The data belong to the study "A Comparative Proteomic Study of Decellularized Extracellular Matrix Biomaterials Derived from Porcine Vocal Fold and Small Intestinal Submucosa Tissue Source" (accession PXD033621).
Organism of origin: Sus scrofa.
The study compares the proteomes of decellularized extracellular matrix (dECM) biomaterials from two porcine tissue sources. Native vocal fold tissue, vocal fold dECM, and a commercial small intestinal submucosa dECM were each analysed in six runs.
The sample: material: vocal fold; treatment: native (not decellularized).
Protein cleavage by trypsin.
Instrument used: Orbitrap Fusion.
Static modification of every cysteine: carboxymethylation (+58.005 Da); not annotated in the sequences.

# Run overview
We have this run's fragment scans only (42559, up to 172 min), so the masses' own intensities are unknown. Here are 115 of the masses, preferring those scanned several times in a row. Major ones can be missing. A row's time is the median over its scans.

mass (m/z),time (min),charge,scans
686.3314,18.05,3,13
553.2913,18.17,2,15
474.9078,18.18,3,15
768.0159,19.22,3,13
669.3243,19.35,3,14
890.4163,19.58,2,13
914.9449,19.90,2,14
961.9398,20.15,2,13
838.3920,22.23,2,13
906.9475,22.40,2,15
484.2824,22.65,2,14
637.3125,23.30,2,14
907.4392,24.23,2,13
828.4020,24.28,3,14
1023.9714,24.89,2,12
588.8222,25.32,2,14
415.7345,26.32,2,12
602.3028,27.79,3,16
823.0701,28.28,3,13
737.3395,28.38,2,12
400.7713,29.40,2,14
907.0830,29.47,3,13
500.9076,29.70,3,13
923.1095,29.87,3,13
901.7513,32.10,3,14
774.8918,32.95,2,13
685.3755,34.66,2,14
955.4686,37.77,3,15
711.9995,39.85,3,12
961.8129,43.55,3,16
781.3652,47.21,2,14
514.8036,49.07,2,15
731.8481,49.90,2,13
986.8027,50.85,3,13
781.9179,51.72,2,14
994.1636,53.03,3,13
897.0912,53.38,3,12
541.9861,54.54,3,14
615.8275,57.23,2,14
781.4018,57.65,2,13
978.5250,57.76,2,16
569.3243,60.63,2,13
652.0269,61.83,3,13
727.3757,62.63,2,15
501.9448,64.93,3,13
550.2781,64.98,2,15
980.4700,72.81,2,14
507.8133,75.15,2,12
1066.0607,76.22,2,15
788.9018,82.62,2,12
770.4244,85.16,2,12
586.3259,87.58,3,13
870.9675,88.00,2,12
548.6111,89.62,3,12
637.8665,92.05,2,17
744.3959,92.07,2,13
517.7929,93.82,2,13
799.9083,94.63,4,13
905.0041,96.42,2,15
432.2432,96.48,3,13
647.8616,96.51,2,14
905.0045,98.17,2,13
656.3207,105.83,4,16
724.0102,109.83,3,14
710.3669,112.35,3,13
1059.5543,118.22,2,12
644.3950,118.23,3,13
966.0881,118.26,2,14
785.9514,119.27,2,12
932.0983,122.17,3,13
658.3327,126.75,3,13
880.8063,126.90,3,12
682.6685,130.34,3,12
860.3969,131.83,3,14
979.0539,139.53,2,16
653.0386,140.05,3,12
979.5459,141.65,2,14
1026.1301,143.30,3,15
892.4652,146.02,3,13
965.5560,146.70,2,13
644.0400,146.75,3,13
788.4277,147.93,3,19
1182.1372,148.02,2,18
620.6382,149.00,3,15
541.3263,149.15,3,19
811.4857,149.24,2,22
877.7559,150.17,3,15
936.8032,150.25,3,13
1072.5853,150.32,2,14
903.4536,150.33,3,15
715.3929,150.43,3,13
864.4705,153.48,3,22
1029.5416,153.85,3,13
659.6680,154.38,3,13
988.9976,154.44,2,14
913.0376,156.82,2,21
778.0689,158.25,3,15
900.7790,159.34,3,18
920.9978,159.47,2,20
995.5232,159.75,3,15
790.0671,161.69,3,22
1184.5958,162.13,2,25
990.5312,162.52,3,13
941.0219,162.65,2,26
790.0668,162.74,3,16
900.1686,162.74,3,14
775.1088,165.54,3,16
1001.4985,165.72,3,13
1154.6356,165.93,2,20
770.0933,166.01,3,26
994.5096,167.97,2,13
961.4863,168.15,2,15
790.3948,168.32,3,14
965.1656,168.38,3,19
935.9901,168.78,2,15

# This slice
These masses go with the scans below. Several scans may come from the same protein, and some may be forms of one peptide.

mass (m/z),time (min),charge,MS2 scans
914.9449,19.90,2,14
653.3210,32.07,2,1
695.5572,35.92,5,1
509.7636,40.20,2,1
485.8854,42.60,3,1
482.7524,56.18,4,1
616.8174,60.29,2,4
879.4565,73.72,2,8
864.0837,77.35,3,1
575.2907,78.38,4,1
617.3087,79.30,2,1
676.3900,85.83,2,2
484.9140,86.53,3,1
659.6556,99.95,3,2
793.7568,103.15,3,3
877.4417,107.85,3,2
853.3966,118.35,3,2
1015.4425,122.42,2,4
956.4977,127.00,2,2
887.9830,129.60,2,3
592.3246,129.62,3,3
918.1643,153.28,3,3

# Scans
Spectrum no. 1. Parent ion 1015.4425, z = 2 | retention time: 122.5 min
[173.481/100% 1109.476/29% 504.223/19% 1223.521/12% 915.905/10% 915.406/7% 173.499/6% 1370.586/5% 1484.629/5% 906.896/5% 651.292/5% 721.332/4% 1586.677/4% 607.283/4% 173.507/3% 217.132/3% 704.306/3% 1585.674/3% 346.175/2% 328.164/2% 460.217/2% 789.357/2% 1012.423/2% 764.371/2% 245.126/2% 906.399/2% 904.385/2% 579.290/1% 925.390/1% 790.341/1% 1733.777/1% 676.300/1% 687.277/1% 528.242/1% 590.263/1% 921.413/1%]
Candidate peptides:
  EAPFTNFNPSCLFPACR, very high, 99%
Annotated peaks:
mz,ion
504.223,y4
651.292,y5
764.371,y6
925.390,y7
1012.423,y8
1109.476,y9
1223.521,y10
1370.586,y11
1484.629,y12
1585.674,y13
915.406,y15(2+)
921.413,b8
906.399,y15-18(2+)
906.896,y15-17(2+)
528.242,b5-18
789.357,b7-18
790.341,b7-17
904.385,b8-17
217.132,PF-28 internal
245.126,PF internal
328.164,PFT-18 internal
346.175,PFT internal
460.217,PFTN internal
607.283,PFTNF internal
721.332,PFTNFN internal
915.905,y15(2+)+i
1586.677,y13+i

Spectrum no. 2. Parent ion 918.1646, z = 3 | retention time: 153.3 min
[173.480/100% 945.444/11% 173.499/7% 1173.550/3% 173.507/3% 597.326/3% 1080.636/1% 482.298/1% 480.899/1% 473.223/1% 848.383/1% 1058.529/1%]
Candidate peptides:
  SILSVLN(deam)GLTVPIASIDIPSGWDVER, low, 60%
Annotated peaks:
mz,ion
848.383,y7
945.444,y8
473.223,y8(2+)
1058.529,y9
1173.550,y10
482.298,b5-18
1080.636,b11-18

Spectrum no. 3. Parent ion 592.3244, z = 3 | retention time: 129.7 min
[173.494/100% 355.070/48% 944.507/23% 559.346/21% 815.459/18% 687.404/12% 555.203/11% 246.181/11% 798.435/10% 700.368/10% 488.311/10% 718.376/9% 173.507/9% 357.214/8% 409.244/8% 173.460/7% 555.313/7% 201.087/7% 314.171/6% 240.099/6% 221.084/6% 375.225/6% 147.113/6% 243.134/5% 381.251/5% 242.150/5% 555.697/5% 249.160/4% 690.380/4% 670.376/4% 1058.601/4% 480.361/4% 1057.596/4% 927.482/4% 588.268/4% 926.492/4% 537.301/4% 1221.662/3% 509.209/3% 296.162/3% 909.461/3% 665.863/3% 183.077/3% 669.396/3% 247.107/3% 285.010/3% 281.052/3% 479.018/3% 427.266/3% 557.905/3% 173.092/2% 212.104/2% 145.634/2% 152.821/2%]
Candidate peptides:
  EALLQYLEQQALEVK, very high, 99%
Annotated peaks:
mz,ion
147.113,y1
246.181,y2
375.225,y3
488.311,y4
559.346,y5
687.404,y6
815.459,y7
944.507,y8
1057.596,y9
201.087,b2
314.171,b3
555.313,b5
718.376,b6
357.214,y3-18
669.396,y6-18
670.376,y6-17
798.435,y7-17
926.492,y8-18
927.482,y8-17
665.863,y11-18(2+)
183.077,b2-18
296.162,b3-18
409.244,b4-18
537.301,b5-18
700.368,b6-18
173.092,a2
690.380,a6
242.150,LQ internal
243.134,LE internal
1058.601,y9+i

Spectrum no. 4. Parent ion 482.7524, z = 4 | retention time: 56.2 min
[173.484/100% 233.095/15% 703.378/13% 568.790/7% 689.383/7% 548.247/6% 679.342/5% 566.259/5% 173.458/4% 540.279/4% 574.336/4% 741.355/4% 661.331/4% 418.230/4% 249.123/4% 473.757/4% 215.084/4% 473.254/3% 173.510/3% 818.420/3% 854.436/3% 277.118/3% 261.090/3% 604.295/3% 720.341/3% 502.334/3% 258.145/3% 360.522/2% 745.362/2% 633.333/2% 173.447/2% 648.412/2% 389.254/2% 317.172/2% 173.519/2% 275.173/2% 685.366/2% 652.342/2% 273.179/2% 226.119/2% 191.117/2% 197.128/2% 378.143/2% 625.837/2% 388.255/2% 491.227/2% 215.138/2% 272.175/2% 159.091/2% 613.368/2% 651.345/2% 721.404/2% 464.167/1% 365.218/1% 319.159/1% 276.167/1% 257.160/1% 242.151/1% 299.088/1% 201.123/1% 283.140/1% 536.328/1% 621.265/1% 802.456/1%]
Candidate peptides:
  EEHLGILGPQLHADVGDK, very high, 99%
Annotated peaks:
mz,ion
319.159,y3
418.230,y4
604.295,y6
741.355,y7
854.436,y8
540.279,y10(2+)
360.522,y10(3+)
568.790,y11(2+)
566.259,b5
679.342,b6
473.757,b9(2+)
378.143,b3-18
491.227,b4-18
548.247,b5-18
661.331,b6-18
651.345,a6

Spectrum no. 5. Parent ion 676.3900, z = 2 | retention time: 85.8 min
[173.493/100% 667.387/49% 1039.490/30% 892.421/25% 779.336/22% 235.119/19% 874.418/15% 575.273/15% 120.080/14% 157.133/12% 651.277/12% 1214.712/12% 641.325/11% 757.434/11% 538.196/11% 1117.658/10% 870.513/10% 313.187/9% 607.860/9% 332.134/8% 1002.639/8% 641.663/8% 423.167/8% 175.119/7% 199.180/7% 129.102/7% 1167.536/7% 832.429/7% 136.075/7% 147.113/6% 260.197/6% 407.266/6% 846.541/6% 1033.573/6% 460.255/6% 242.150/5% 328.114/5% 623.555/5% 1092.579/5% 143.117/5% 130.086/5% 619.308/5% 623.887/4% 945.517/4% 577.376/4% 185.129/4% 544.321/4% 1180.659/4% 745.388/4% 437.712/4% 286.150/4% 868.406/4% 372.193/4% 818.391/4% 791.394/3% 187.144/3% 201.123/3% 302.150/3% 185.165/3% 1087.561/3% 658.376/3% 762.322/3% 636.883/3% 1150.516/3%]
Candidate peptides:
  HPDGVAVVGIFLK, very high, 99%
Annotated peaks:
mz,ion
147.113,y1
260.197,y2
407.266,y3
577.376,y5
846.541,y8
1002.639,y10
1117.658,y11
1214.712,y12
607.860,y12(2+)
235.119,b2
832.429,b9
945.517,b10
1092.579,b11
129.102,y1-18
130.086,y1-17
332.134,b3-18
667.387,precursor-18(2+)
120.080,F immonium

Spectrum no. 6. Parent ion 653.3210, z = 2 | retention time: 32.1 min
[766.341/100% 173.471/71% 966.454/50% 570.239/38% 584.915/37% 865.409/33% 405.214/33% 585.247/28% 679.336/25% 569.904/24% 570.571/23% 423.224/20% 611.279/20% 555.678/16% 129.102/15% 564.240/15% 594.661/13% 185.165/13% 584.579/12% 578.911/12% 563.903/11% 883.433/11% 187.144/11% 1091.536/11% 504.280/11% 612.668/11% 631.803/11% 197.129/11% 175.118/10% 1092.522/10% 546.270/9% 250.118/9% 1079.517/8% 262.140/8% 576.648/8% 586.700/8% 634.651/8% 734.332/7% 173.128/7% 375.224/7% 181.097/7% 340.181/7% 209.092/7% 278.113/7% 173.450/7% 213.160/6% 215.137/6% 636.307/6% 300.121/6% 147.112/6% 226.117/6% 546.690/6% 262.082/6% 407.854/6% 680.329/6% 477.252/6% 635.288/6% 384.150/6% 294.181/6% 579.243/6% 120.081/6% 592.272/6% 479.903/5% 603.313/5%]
Candidate peptides:
  EPITVSSDQMAK, very high, 99%
Annotated peaks:
mz,ion
147.112,y1
477.252,y4
592.272,y5
766.341,y7
865.409,y8
966.454,y9
340.181,b3
129.102,y1-18
209.092,b2-18
423.224,b4-18

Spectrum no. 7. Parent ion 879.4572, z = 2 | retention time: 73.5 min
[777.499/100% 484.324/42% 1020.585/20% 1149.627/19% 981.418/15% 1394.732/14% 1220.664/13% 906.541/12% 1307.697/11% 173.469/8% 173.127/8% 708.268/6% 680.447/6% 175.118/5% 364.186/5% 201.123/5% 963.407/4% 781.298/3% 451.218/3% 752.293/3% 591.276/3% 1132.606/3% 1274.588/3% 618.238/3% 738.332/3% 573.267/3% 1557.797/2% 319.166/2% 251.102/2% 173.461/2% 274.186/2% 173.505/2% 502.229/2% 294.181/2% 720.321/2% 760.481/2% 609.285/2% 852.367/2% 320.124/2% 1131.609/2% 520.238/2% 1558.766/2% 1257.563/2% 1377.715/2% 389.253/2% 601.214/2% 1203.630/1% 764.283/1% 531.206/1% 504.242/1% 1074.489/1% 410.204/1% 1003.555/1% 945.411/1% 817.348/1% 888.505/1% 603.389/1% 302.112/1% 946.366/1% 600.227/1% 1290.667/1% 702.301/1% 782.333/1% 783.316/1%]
Candidate peptides:
  SLYSSAENEPPVPLVR, very high, 99%
Annotated peaks:
mz,ion
175.118,y1
274.186,y2
484.324,y4
680.447,y6
777.499,y7
906.541,y8
1020.585,y9
1149.627,y10
1220.664,y11
1307.697,y12
1394.732,y13
1557.797,y14
201.123,b2
364.186,b3
451.218,b4
609.285,b6
738.332,b7
852.367,b8
981.418,b9
1274.588,b12
1003.555,y9-17
1131.609,y10-18
1132.606,y10-17
1203.630,y11-17
1290.667,y12-17
1377.715,y13-17
520.238,b5-18
591.276,b6-18
720.321,b7-18
963.407,b9-18
1257.563,b12-17
173.127,a2
251.102,YS internal
294.181,PPV internal
603.389,PPVPLV internal

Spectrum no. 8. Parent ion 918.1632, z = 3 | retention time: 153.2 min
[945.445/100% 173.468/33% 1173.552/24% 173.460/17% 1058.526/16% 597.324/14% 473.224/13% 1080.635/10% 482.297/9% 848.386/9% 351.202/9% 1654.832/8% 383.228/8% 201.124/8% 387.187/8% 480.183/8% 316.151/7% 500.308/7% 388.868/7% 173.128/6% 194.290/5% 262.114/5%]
Candidate peptides:
  SILSVLN(deam)GLTVPIASIDIPSGWDVER, high, 90%
Annotated peaks:
mz,ion
848.386,y7
945.445,y8
473.224,y8(2+)
1058.526,y9
1173.552,y10
1654.832,y15
201.124,b2
500.308,b5
383.228,b4-18
482.297,b5-18
1080.635,b11-18
173.128,a2
316.151,SID internal
387.187,N(deam)GLT internal
597.324,PIASID internal

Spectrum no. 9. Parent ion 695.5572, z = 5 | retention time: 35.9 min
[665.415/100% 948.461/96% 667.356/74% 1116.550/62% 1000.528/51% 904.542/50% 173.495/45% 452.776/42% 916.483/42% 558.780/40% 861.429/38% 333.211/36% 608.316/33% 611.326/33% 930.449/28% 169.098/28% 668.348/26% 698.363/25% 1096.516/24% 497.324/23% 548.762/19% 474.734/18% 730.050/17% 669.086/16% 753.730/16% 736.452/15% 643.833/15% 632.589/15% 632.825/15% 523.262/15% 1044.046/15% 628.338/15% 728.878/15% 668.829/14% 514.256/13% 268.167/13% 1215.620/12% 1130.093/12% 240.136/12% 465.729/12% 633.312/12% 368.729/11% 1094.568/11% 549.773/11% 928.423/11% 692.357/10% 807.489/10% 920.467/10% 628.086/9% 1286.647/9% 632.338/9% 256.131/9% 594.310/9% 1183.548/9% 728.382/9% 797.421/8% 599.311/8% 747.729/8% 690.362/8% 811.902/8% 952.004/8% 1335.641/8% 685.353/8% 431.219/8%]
Candidate peptides:
  SRPQASAYSPAVATSPAPAAHTYSEAPAAPAPKPR, very high, 99%
Annotated peaks:
mz,ion
497.324,y4
665.415,y6
333.211,y6(2+)
736.452,y7
368.729,y7(2+)
807.489,y8
904.542,y9
452.776,y9(2+)
916.483,y18(2+)
611.326,y18(3+)
952.004,y19(2+)
1000.528,y20(2+)
667.356,y20(3+)
1044.046,y21(2+)
1094.568,y22(2+)
730.050,y22(3+)
1130.093,y23(2+)
753.730,y23(3+)
698.363,b7
861.429,b8
431.219,b8(2+)
948.461,b9
474.734,b9(2+)
523.262,b10(2+)
1116.550,b11
558.780,b11(2+)
1215.620,b12
608.316,b12(2+)
1286.647,b13
643.833,b13(2+)
930.449,b9-18
465.729,b9-18(2+)
514.256,b10-18(2+)
549.773,b11-18(2+)
599.311,b12-18(2+)
685.353,b14-18(2+)
920.467,a9
169.098,PA internal
240.136,APA internal
256.131,SPA internal
268.167,PAV internal

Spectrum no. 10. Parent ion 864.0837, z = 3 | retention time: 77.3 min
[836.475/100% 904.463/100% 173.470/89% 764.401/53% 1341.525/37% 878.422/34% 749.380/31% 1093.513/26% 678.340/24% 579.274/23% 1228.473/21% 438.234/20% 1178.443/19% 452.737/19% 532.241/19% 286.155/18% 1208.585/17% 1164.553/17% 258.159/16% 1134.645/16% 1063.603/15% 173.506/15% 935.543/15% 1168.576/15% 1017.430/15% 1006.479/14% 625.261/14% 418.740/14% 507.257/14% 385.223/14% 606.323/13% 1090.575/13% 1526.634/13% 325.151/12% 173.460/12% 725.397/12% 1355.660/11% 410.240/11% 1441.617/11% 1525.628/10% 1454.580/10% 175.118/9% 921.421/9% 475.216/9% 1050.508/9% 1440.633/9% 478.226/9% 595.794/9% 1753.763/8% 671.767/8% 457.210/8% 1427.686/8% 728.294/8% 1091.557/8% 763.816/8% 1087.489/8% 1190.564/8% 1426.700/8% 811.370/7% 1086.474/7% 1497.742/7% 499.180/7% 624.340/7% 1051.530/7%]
Candidate peptides:
  AAEELASGHLASAFAASQEAVTSSER, high, 90%
Annotated peaks:
mz,ion
175.118,y1
478.226,y4
579.274,y5
678.340,y6
749.380,y7
878.422,y8
1006.479,y9
1093.513,y10
1164.553,y11
1050.508,b11
1208.585,b13
1355.660,b14
1426.700,b15
1497.742,b16
286.155,y2-18
1190.564,b13-18
595.794,b13-18(2+)

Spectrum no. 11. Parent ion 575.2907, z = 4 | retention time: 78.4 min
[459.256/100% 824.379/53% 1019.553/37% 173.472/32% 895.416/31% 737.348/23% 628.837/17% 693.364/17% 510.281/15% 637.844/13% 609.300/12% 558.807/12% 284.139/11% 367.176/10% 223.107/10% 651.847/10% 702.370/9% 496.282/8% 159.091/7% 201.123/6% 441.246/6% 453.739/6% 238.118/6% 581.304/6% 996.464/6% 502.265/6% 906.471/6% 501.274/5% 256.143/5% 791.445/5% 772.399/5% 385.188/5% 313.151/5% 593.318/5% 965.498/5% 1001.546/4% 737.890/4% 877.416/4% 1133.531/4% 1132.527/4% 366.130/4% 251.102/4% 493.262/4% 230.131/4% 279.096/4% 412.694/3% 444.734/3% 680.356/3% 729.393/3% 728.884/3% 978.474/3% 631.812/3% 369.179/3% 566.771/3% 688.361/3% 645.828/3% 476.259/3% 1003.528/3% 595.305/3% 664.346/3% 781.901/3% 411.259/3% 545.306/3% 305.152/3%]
Candidate peptides:
  DIKHDPSLLPWTASYDPGSAK, high, 90%
Annotated peaks:
mz,ion
459.256,y5
230.131,y5(2+)
737.348,y7
369.179,y7(2+)
824.379,y8
412.694,y8(2+)
895.416,y9
996.464,y10
609.300,b5
305.152,b5(2+)
906.471,b8
453.739,b8(2+)
1019.553,b9
510.281,b9(2+)
558.807,b10(2+)
651.847,b11(2+)
702.370,b12(2+)
737.890,b13(2+)
441.246,y5-18
476.259,b4-18
444.734,b8-18(2+)
1001.546,b9-18
501.274,b9-18(2+)
693.364,b12-18(2+)
728.884,b13-18(2+)
772.399,b14-18(2+)
201.123,a2
581.304,a5
223.107,SY-28 internal
251.102,SY internal
256.143,PW-28 internal
279.096,YD internal
284.139,PW internal
313.151,PGSA internal
366.130,SYD internal
367.176,PWT-18 internal
385.188,PWT internal
411.259,PSLL internal
159.091,W immonium
729.393,b13-18(2+)+i

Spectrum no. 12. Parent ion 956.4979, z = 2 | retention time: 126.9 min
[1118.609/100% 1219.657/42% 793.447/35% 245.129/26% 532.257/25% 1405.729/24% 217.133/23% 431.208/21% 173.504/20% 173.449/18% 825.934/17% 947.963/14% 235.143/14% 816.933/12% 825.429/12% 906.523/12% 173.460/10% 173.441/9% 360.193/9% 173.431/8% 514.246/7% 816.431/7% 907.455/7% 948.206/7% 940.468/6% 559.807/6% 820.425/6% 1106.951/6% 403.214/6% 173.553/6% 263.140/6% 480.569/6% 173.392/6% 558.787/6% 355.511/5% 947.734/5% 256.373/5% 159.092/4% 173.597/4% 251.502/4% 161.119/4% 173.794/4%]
Candidate peptides:
  VYPFWTPDIPLSSYVK, high, 90%
Annotated peaks:
mz,ion
793.447,y7
906.523,y8
1118.609,y10
559.807,y10(2+)
1219.657,y11
1405.729,y12
825.429,y14(2+)
263.140,b2
360.193,b3
816.431,y14-18(2+)
816.933,y14-17(2+)
245.129,b2-18
235.143,a2
431.208,PFW internal
532.257,PFWT internal
159.092,W immonium
825.934,y14(2+)+i

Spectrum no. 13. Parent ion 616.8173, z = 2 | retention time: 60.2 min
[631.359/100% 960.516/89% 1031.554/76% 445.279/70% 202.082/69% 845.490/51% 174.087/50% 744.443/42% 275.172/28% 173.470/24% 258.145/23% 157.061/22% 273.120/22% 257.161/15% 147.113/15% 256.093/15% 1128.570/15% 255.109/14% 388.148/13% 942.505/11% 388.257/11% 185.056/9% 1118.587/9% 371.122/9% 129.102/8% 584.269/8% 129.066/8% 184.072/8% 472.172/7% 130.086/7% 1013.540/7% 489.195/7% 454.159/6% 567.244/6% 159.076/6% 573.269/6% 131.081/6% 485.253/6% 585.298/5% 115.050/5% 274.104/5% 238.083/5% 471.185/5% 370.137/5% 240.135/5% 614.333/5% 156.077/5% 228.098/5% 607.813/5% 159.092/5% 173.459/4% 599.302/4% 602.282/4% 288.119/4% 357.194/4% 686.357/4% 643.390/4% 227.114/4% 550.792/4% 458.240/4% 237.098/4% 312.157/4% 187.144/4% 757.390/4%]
Candidate peptides:
  NSADTLWGIQK, very high, 99%
Annotated peaks:
mz,ion
147.113,y1
275.172,y2
388.257,y3
445.279,y4
631.359,y5
744.443,y6
845.490,y7
960.516,y8
1031.554,y9
1118.587,y10
202.082,b2
273.120,b3
388.148,b4
489.195,b5
602.282,b6
129.102,y1-18
130.086,y1-17
257.161,y2-18
258.145,y2-17
614.333,y5-17
942.505,y8-18
1013.540,y9-18
550.792,y10-18(2+)
184.072,b2-18
185.056,b2-17
255.109,b3-18
256.093,b3-17
370.137,b4-18
371.122,b4-17
471.185,b5-18
472.172,b5-17
584.269,b6-18
174.087,a2
607.813,precursor-18(2+)
131.081,SA-28 internal
159.076,SA internal
274.104,SAD internal
288.119,ADT internal
357.194,LWG internal
458.240,TLWG internal
485.253,WGIQ internal
159.092,W immonium

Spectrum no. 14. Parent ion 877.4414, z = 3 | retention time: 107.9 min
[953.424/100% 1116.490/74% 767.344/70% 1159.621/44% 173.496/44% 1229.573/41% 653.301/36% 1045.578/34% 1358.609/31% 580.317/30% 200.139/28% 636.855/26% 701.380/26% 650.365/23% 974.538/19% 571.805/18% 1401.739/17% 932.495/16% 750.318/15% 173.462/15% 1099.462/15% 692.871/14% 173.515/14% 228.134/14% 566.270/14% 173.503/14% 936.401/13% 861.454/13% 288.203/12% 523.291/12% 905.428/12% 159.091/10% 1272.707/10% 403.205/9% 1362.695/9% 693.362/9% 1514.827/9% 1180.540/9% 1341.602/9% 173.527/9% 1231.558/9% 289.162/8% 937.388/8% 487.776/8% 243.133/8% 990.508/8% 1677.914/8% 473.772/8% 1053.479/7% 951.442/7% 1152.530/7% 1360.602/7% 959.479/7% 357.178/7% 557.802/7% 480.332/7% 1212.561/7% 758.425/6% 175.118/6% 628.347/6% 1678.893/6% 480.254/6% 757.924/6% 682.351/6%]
Candidate peptides:
  NIITHAPNLANIELYWNSYNNR, very high, 99%
Annotated peaks:
mz,ion
175.118,y1
289.162,y2
403.205,y3
566.270,y4
653.301,y5
767.344,y6
953.424,y7
1116.490,y8
1229.573,y9
1358.609,y10
228.134,b2
650.365,b6
861.454,b8
974.538,b9
487.776,b9(2+)
1045.578,b10
523.291,b10(2+)
1159.621,b11
580.317,b11(2+)
1272.707,b12
636.855,b12(2+)
1401.739,b13
701.380,b13(2+)
1514.827,b14
757.924,b14(2+)
1677.914,b15
932.495,b16(2+)
750.318,y6-17
936.401,y7-17
1099.462,y8-17
1212.561,y9-17
1341.602,y10-17
571.805,b11-17(2+)
628.347,b12-17(2+)
692.871,b13-17(2+)
200.139,a2
243.133,IE internal
357.178,NIE internal
159.091,W immonium
758.425,b14(2+)+i

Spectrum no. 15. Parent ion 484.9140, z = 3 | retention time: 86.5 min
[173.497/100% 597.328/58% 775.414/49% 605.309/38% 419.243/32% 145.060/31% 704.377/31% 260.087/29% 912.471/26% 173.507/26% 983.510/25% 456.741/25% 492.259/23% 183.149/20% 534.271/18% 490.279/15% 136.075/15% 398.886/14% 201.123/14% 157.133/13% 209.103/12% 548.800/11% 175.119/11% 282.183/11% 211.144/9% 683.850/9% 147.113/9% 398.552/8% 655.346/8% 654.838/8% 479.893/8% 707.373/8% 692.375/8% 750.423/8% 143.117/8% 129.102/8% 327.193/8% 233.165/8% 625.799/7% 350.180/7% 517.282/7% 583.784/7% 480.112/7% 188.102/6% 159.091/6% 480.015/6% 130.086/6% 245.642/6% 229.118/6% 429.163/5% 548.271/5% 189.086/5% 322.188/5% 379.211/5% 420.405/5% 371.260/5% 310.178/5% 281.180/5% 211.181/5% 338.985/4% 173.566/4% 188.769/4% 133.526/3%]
Candidate peptides:
  SGDPIAHAVADMLR, very high, 99%
Annotated peaks:
mz,ion
175.119,y1
419.243,y3
534.271,y4
605.309,y5
704.377,y6
775.414,y7
912.471,y8
456.741,y8(2+)
983.510,y9
492.259,y9(2+)
548.800,y10(2+)
597.328,y11(2+)
398.552,y11(3+)
654.838,y12(2+)
145.060,b2
260.087,b3
183.149,PI-28 internal
209.103,AH internal
211.144,PI internal
282.183,PIA internal
322.188,IAH internal
379.211,AHAV internal
490.279,PIAHA internal
655.346,y12(2+)+i

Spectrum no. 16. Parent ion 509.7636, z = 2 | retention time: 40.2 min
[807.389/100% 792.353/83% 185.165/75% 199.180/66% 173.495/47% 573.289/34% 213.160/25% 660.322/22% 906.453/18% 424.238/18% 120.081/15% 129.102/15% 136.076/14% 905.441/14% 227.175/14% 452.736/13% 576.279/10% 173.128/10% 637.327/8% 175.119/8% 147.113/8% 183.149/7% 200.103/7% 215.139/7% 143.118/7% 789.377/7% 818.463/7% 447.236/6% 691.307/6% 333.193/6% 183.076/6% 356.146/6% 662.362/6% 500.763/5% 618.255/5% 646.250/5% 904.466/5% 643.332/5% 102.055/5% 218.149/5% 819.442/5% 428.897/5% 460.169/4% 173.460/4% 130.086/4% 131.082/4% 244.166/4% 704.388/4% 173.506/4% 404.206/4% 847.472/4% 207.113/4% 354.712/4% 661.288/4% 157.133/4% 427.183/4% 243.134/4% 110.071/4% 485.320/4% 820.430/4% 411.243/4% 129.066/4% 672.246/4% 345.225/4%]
Candidate peptides:
  IITDENWK, very high, 99%
Annotated peaks:
mz,ion
147.113,y1
333.193,y2
447.236,y3
576.279,y4
691.307,y5
792.353,y6
905.441,y7
227.175,b2
129.102,y1-18
130.086,y1-17
199.180,a2
500.763,precursor-18(2+)
460.169,TDEN internal
102.055,E immonium
Looks chimeric with: IVFSPEEAK [z=2] - b2 213.160, y2 218.149, y5 573.289, y6 660.322, y7 807.389, y8 906.453

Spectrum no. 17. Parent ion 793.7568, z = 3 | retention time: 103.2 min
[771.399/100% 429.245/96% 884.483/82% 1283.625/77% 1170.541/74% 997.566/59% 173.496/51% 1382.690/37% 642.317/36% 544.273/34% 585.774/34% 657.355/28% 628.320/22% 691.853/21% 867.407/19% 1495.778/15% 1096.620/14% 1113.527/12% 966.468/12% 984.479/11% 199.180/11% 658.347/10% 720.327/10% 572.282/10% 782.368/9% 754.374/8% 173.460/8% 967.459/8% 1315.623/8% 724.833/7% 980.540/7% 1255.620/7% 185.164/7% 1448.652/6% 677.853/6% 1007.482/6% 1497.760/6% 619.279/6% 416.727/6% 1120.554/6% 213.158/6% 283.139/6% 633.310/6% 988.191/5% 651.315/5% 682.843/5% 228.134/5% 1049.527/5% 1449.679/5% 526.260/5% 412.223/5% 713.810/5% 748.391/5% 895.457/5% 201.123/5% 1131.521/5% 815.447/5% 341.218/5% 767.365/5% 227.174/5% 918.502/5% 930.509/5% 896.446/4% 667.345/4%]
Candidate peptides:
  YALSHPDTVEGLVLINIDPNAK, very high, 99%
Annotated peaks:
mz,ion
429.245,y4
544.273,y5
657.355,y6
771.399,y7
884.483,y8
997.566,y9
572.282,b5
984.479,b9
1113.527,b10
1170.541,b11
585.774,b11(2+)
1283.625,b12
642.317,b12(2+)
1382.690,b13
691.853,b13(2+)
1495.778,b14
748.391,b14(2+)
918.502,b17(2+)
201.123,y2-17
412.223,y4-17
526.260,y5-18
754.374,y7-17
980.540,y9-17
867.407,b8-18
966.468,b9-18
633.310,b12-18(2+)
682.843,b13-18(2+)
185.164,LV-28 internal
199.180,LI-28 internal
213.158,LV internal
227.174,LI internal
228.134,IN internal
283.139,PNA internal
341.218,LIN internal

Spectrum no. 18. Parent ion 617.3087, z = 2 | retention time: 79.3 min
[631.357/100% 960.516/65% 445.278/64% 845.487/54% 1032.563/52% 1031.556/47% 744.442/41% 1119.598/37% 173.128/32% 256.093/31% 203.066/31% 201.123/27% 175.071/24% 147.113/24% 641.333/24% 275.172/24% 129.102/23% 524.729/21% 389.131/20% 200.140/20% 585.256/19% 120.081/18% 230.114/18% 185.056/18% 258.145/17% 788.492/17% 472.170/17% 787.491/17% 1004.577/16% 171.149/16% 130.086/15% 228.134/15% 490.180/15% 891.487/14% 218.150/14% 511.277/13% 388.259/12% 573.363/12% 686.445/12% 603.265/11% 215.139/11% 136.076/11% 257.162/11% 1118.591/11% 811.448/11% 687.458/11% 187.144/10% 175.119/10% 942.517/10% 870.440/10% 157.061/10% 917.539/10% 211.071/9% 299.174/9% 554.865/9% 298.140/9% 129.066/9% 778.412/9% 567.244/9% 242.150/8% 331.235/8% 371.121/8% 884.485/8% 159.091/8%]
Against scan 13, this peptide measures about 0.98 Da heavier. Recurring here: that scan's y3, y4, y5, y6, y7, y8, y9 and y10. Shifted by that mass: scan 13's b2 to 203.066, b4 to 389.131, b5 to 490.180, b6 to 603.265.
Candidate peptides:
  N(deam)SADTLWGIQK, very high, 99%
Annotated peaks:
mz,ion
147.113,y1
275.172,y2
388.259,y3
445.278,y4
631.357,y5
744.442,y6
845.487,y7
960.516,y8
1031.556,y9
1118.591,y10
203.066,b2
389.131,b4
490.180,b5
603.265,b6
129.102,y1-18
130.086,y1-17
257.162,y2-18
258.145,y2-17
185.056,b2-18
256.093,b3-18
371.121,b4-18
472.170,b5-18
585.256,b6-18
175.071,a2
187.144,TL-28 internal
215.139,TL internal
242.150,IQ internal
299.174,GIQ internal
159.091,W immonium
1032.563,y9+i

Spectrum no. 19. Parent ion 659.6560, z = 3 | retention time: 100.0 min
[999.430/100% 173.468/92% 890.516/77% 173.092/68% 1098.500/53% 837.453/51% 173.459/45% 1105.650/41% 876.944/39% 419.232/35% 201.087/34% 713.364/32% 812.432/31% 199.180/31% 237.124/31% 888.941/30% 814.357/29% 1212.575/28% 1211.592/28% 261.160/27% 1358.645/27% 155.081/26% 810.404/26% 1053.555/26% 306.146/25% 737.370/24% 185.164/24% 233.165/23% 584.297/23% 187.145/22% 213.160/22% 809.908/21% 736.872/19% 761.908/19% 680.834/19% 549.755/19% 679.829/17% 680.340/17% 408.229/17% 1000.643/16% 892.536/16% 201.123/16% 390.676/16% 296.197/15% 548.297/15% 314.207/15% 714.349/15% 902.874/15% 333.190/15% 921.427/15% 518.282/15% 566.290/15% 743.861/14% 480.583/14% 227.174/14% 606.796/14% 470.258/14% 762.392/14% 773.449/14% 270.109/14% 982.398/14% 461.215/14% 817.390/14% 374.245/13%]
Candidate peptides:
  AESAFLFLVGQDDHNWK, very high, 99%
Annotated peaks:
mz,ion
333.190,y2
584.297,y4
814.357,y6
999.430,y8
1098.500,y9
549.755,y9(2+)
1211.592,y10
1358.645,y11
679.829,y11(2+)
809.908,y13(2+)
888.941,y15(2+)
201.087,b2
982.398,y8-17
270.109,b3-18
173.092,a2
306.146,SAF internal
374.245,LFL internal
408.229,FLF internal
419.232,SAFL internal
810.404,y13(2+)+i

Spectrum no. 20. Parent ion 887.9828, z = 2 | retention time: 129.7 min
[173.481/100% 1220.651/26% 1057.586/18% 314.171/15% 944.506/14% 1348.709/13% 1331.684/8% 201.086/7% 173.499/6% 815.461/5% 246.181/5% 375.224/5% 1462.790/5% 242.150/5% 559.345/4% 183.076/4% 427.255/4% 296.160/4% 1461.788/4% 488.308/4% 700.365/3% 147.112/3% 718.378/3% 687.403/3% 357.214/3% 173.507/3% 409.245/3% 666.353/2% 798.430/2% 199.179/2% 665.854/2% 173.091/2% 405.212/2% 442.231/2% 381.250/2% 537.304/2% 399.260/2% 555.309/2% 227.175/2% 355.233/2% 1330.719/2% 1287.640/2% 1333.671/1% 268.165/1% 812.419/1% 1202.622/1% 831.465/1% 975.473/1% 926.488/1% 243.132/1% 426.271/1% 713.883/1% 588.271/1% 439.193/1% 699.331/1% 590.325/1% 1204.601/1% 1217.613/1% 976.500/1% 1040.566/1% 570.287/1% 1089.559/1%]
The same neutral mass as scan 3, in a different charge state and at about the same time. The peaks in common include that scan's y2, y3, y4, y5, y6, y7, y8 and y9.
Candidate peptides:
  EALLQYLEQQALEVK, very high, 99%
Annotated peaks:
mz,ion
147.112,y1
246.181,y2
375.224,y3
488.308,y4
559.345,y5
687.403,y6
815.461,y7
944.506,y8
1057.586,y9
1220.651,y10
1348.709,y11
1461.788,y12
201.086,b2
314.171,b3
427.255,b4
555.309,b5
718.378,b6
831.465,b7
357.214,y3-18
798.430,y7-17
926.488,y8-18
1040.566,y9-17
1331.684,y11-17
665.854,y11-18(2+)
183.076,b2-18
296.160,b3-18
409.245,b4-18
537.304,b5-18
700.365,b6-18
173.091,a2
399.260,a4
199.179,LL-28 internal
227.175,LL internal
242.150,LQ internal
243.132,LE internal
355.233,LLQ internal
405.212,LQY internal
426.271,ALLQ internal
442.231,QALE internal
666.353,y11-18(2+)+i
1462.790,y12+i

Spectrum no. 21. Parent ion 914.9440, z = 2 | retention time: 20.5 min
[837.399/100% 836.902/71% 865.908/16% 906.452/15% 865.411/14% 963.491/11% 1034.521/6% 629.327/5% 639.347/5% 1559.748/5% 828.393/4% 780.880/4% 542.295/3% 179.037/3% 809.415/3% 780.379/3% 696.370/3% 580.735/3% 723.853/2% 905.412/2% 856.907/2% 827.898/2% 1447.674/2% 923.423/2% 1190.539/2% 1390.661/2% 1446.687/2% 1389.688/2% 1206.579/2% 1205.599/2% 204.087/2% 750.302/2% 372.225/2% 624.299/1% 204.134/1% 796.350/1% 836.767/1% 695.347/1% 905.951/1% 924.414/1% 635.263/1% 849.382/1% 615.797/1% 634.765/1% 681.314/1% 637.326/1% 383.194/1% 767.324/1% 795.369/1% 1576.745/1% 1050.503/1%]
Candidate peptides: no peptide assigned

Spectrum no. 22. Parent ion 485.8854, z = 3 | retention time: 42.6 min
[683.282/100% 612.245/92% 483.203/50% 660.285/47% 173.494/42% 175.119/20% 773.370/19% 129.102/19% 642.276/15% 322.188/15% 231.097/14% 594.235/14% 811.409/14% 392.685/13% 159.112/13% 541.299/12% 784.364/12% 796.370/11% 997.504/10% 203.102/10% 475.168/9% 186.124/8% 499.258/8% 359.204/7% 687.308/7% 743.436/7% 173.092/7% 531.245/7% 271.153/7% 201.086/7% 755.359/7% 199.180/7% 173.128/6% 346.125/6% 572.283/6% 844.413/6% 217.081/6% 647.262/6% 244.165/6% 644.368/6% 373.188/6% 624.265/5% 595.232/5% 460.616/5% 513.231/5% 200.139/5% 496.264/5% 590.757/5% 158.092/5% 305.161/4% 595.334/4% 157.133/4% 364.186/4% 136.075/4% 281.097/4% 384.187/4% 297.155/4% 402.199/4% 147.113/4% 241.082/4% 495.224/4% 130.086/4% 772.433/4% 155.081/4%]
Candidate peptides:
  GKSEEELAECFR, very high, 99%
Annotated peaks:
mz,ion
175.119,y1
322.188,y2
483.203,y3
612.245,y4
683.282,y5
796.370,y6
186.124,b2
402.199,b4
531.245,b5
660.285,b6
773.370,b7
844.413,b8
158.092,y1-17
305.161,y2-17
594.235,y4-18
384.187,b4-18
513.231,b5-18
642.276,b6-18
755.359,b7-18
173.092,AE-28 internal
201.086,AE internal
217.081,SE internal
346.125,SEE internal
475.168,SEEE internal

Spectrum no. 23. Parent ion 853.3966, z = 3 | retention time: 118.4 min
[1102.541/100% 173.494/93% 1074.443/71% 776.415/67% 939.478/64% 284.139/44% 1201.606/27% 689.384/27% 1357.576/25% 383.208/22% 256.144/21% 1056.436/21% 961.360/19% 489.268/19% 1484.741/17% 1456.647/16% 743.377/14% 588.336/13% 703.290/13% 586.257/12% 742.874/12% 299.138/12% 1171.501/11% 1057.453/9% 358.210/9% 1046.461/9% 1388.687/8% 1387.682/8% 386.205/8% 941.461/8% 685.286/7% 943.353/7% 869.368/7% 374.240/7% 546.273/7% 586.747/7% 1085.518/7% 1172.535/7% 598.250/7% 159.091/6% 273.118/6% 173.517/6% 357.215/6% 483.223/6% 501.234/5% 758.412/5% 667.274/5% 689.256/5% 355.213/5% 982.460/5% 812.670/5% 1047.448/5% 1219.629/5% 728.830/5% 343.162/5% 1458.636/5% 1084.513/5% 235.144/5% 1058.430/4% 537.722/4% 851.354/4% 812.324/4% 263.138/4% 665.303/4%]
Candidate peptides:
  SGAGIDDSPCIPWVYYSTVDQVK, very high, 99%
Annotated peaks:
mz,ion
374.240,y3
489.268,y4
588.336,y5
689.384,y6
776.415,y7
939.478,y8
1102.541,y9
1201.606,y10
1387.682,y11
1484.741,y12
742.874,y12(2+)
273.118,b4
386.205,b5
501.234,b6
703.290,b8
961.360,b10
1074.443,b11
1171.501,b12
1357.576,b13
1456.647,b14
357.215,y3-17
758.412,y7-18
1085.518,y9-17
483.223,b6-18
598.250,b7-18
685.286,b8-18
943.353,b10-18
1056.436,b11-18
358.210,a5
235.144,VY-28 internal
256.144,PW-28 internal
263.138,VY internal
284.139,PW internal
343.162,VDQ internal
383.208,PWV internal
546.273,PWVY internal
159.091,W immonium
743.377,y12(2+)+i
1388.687,y11+i

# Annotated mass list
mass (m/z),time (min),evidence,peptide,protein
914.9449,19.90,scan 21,unassigned,-
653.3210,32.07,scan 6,EPITVSSDQMAK,CA3
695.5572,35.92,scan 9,SRPQASAYSPAVATSPAPAAHTYSEAPAAPAPKPR,LIM domain binding 3 (A0A4X1VGY6)
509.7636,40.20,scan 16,IITDENWK,Thioredoxin-related transmembrane protein 1 (A0A8D1F1A6)
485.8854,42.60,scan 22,GKSEEELAECFR,TNNC2
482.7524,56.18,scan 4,EEHLGILGPQLHADVGDK,Ceruloplasmin (I3VKE6)
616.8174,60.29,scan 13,NSADTLWGIQK,Ceruloplasmin (I3VKE6)
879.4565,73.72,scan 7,SLYSSAENEPPVPLVR,CA3
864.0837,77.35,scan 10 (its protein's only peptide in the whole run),AAEELASGHLASAFAASQEAVTSSER,GPI transamidase component PIG-S (A0A8D0PS65) (rests on one peptide)
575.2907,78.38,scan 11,DIKHDPSLLPWTASYDPGSAK,CA3
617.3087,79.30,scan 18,N(deam)SADTLWGIQK,Ceruloplasmin (I3VKE6)
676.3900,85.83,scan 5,HPDGVAVVGIFLK,CA3
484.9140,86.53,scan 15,SGDPIAHAVADMLR,TMOD4
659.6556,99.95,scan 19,AESAFLFLVGQDDHNWK,ACOT2 thioesterase (A0A8D0Z4Y6)
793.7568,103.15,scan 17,YALSHPDTVEGLVLINIDPNAK,NDRG2
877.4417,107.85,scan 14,NIITHAPNLANIELYWNSYNNR,NDRG2
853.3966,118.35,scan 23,SGAGIDDSPCIPWVYYSTVDQVK,Ceruloplasmin (I3VKE6)
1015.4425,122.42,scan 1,EAPFTNFNPSCLFPACR,CA3
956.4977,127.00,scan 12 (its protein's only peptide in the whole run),VYPFWTPDIPLSSYVK,TTC38 (rests on one peptide)
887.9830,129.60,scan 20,EALLQYLEQQALEVK,TMOD4
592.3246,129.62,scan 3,EALLQYLEQQALEVK,TMOD4
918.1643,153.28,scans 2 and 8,SILSVLN(deam)GLTVPIASIDIPSGWDVER,APOA1BP

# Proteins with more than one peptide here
- Scans 1, 5, 6, 7 and 11: 5 peptides of Carbonic anhydrase 3 (CA3, Q5S1S4). These scans cover residues 37-57, 136-148, 172-188, 213-224 and 227-242 of its 260 residues.
- Scans 3, 15 and 20: 2 peptides of Tropomodulin 4 (TMOD4, A0A286ZL64). These scans cover residues 66-80 and 236-249 of its 345 residues.
- Scans 4, 13, 18 and 23: 3 peptides of Ceruloplasmin (I3VKE6). These scans cover residues 802-819, 865-887 and 1085-1095 of its 1100 residues.
- Scans 14 and 17: 2 peptides of Protein NDRG2 (NDRG2, A0A4X1UXH8). These scans cover residues 155-176 and 219-240 of its 371 residues.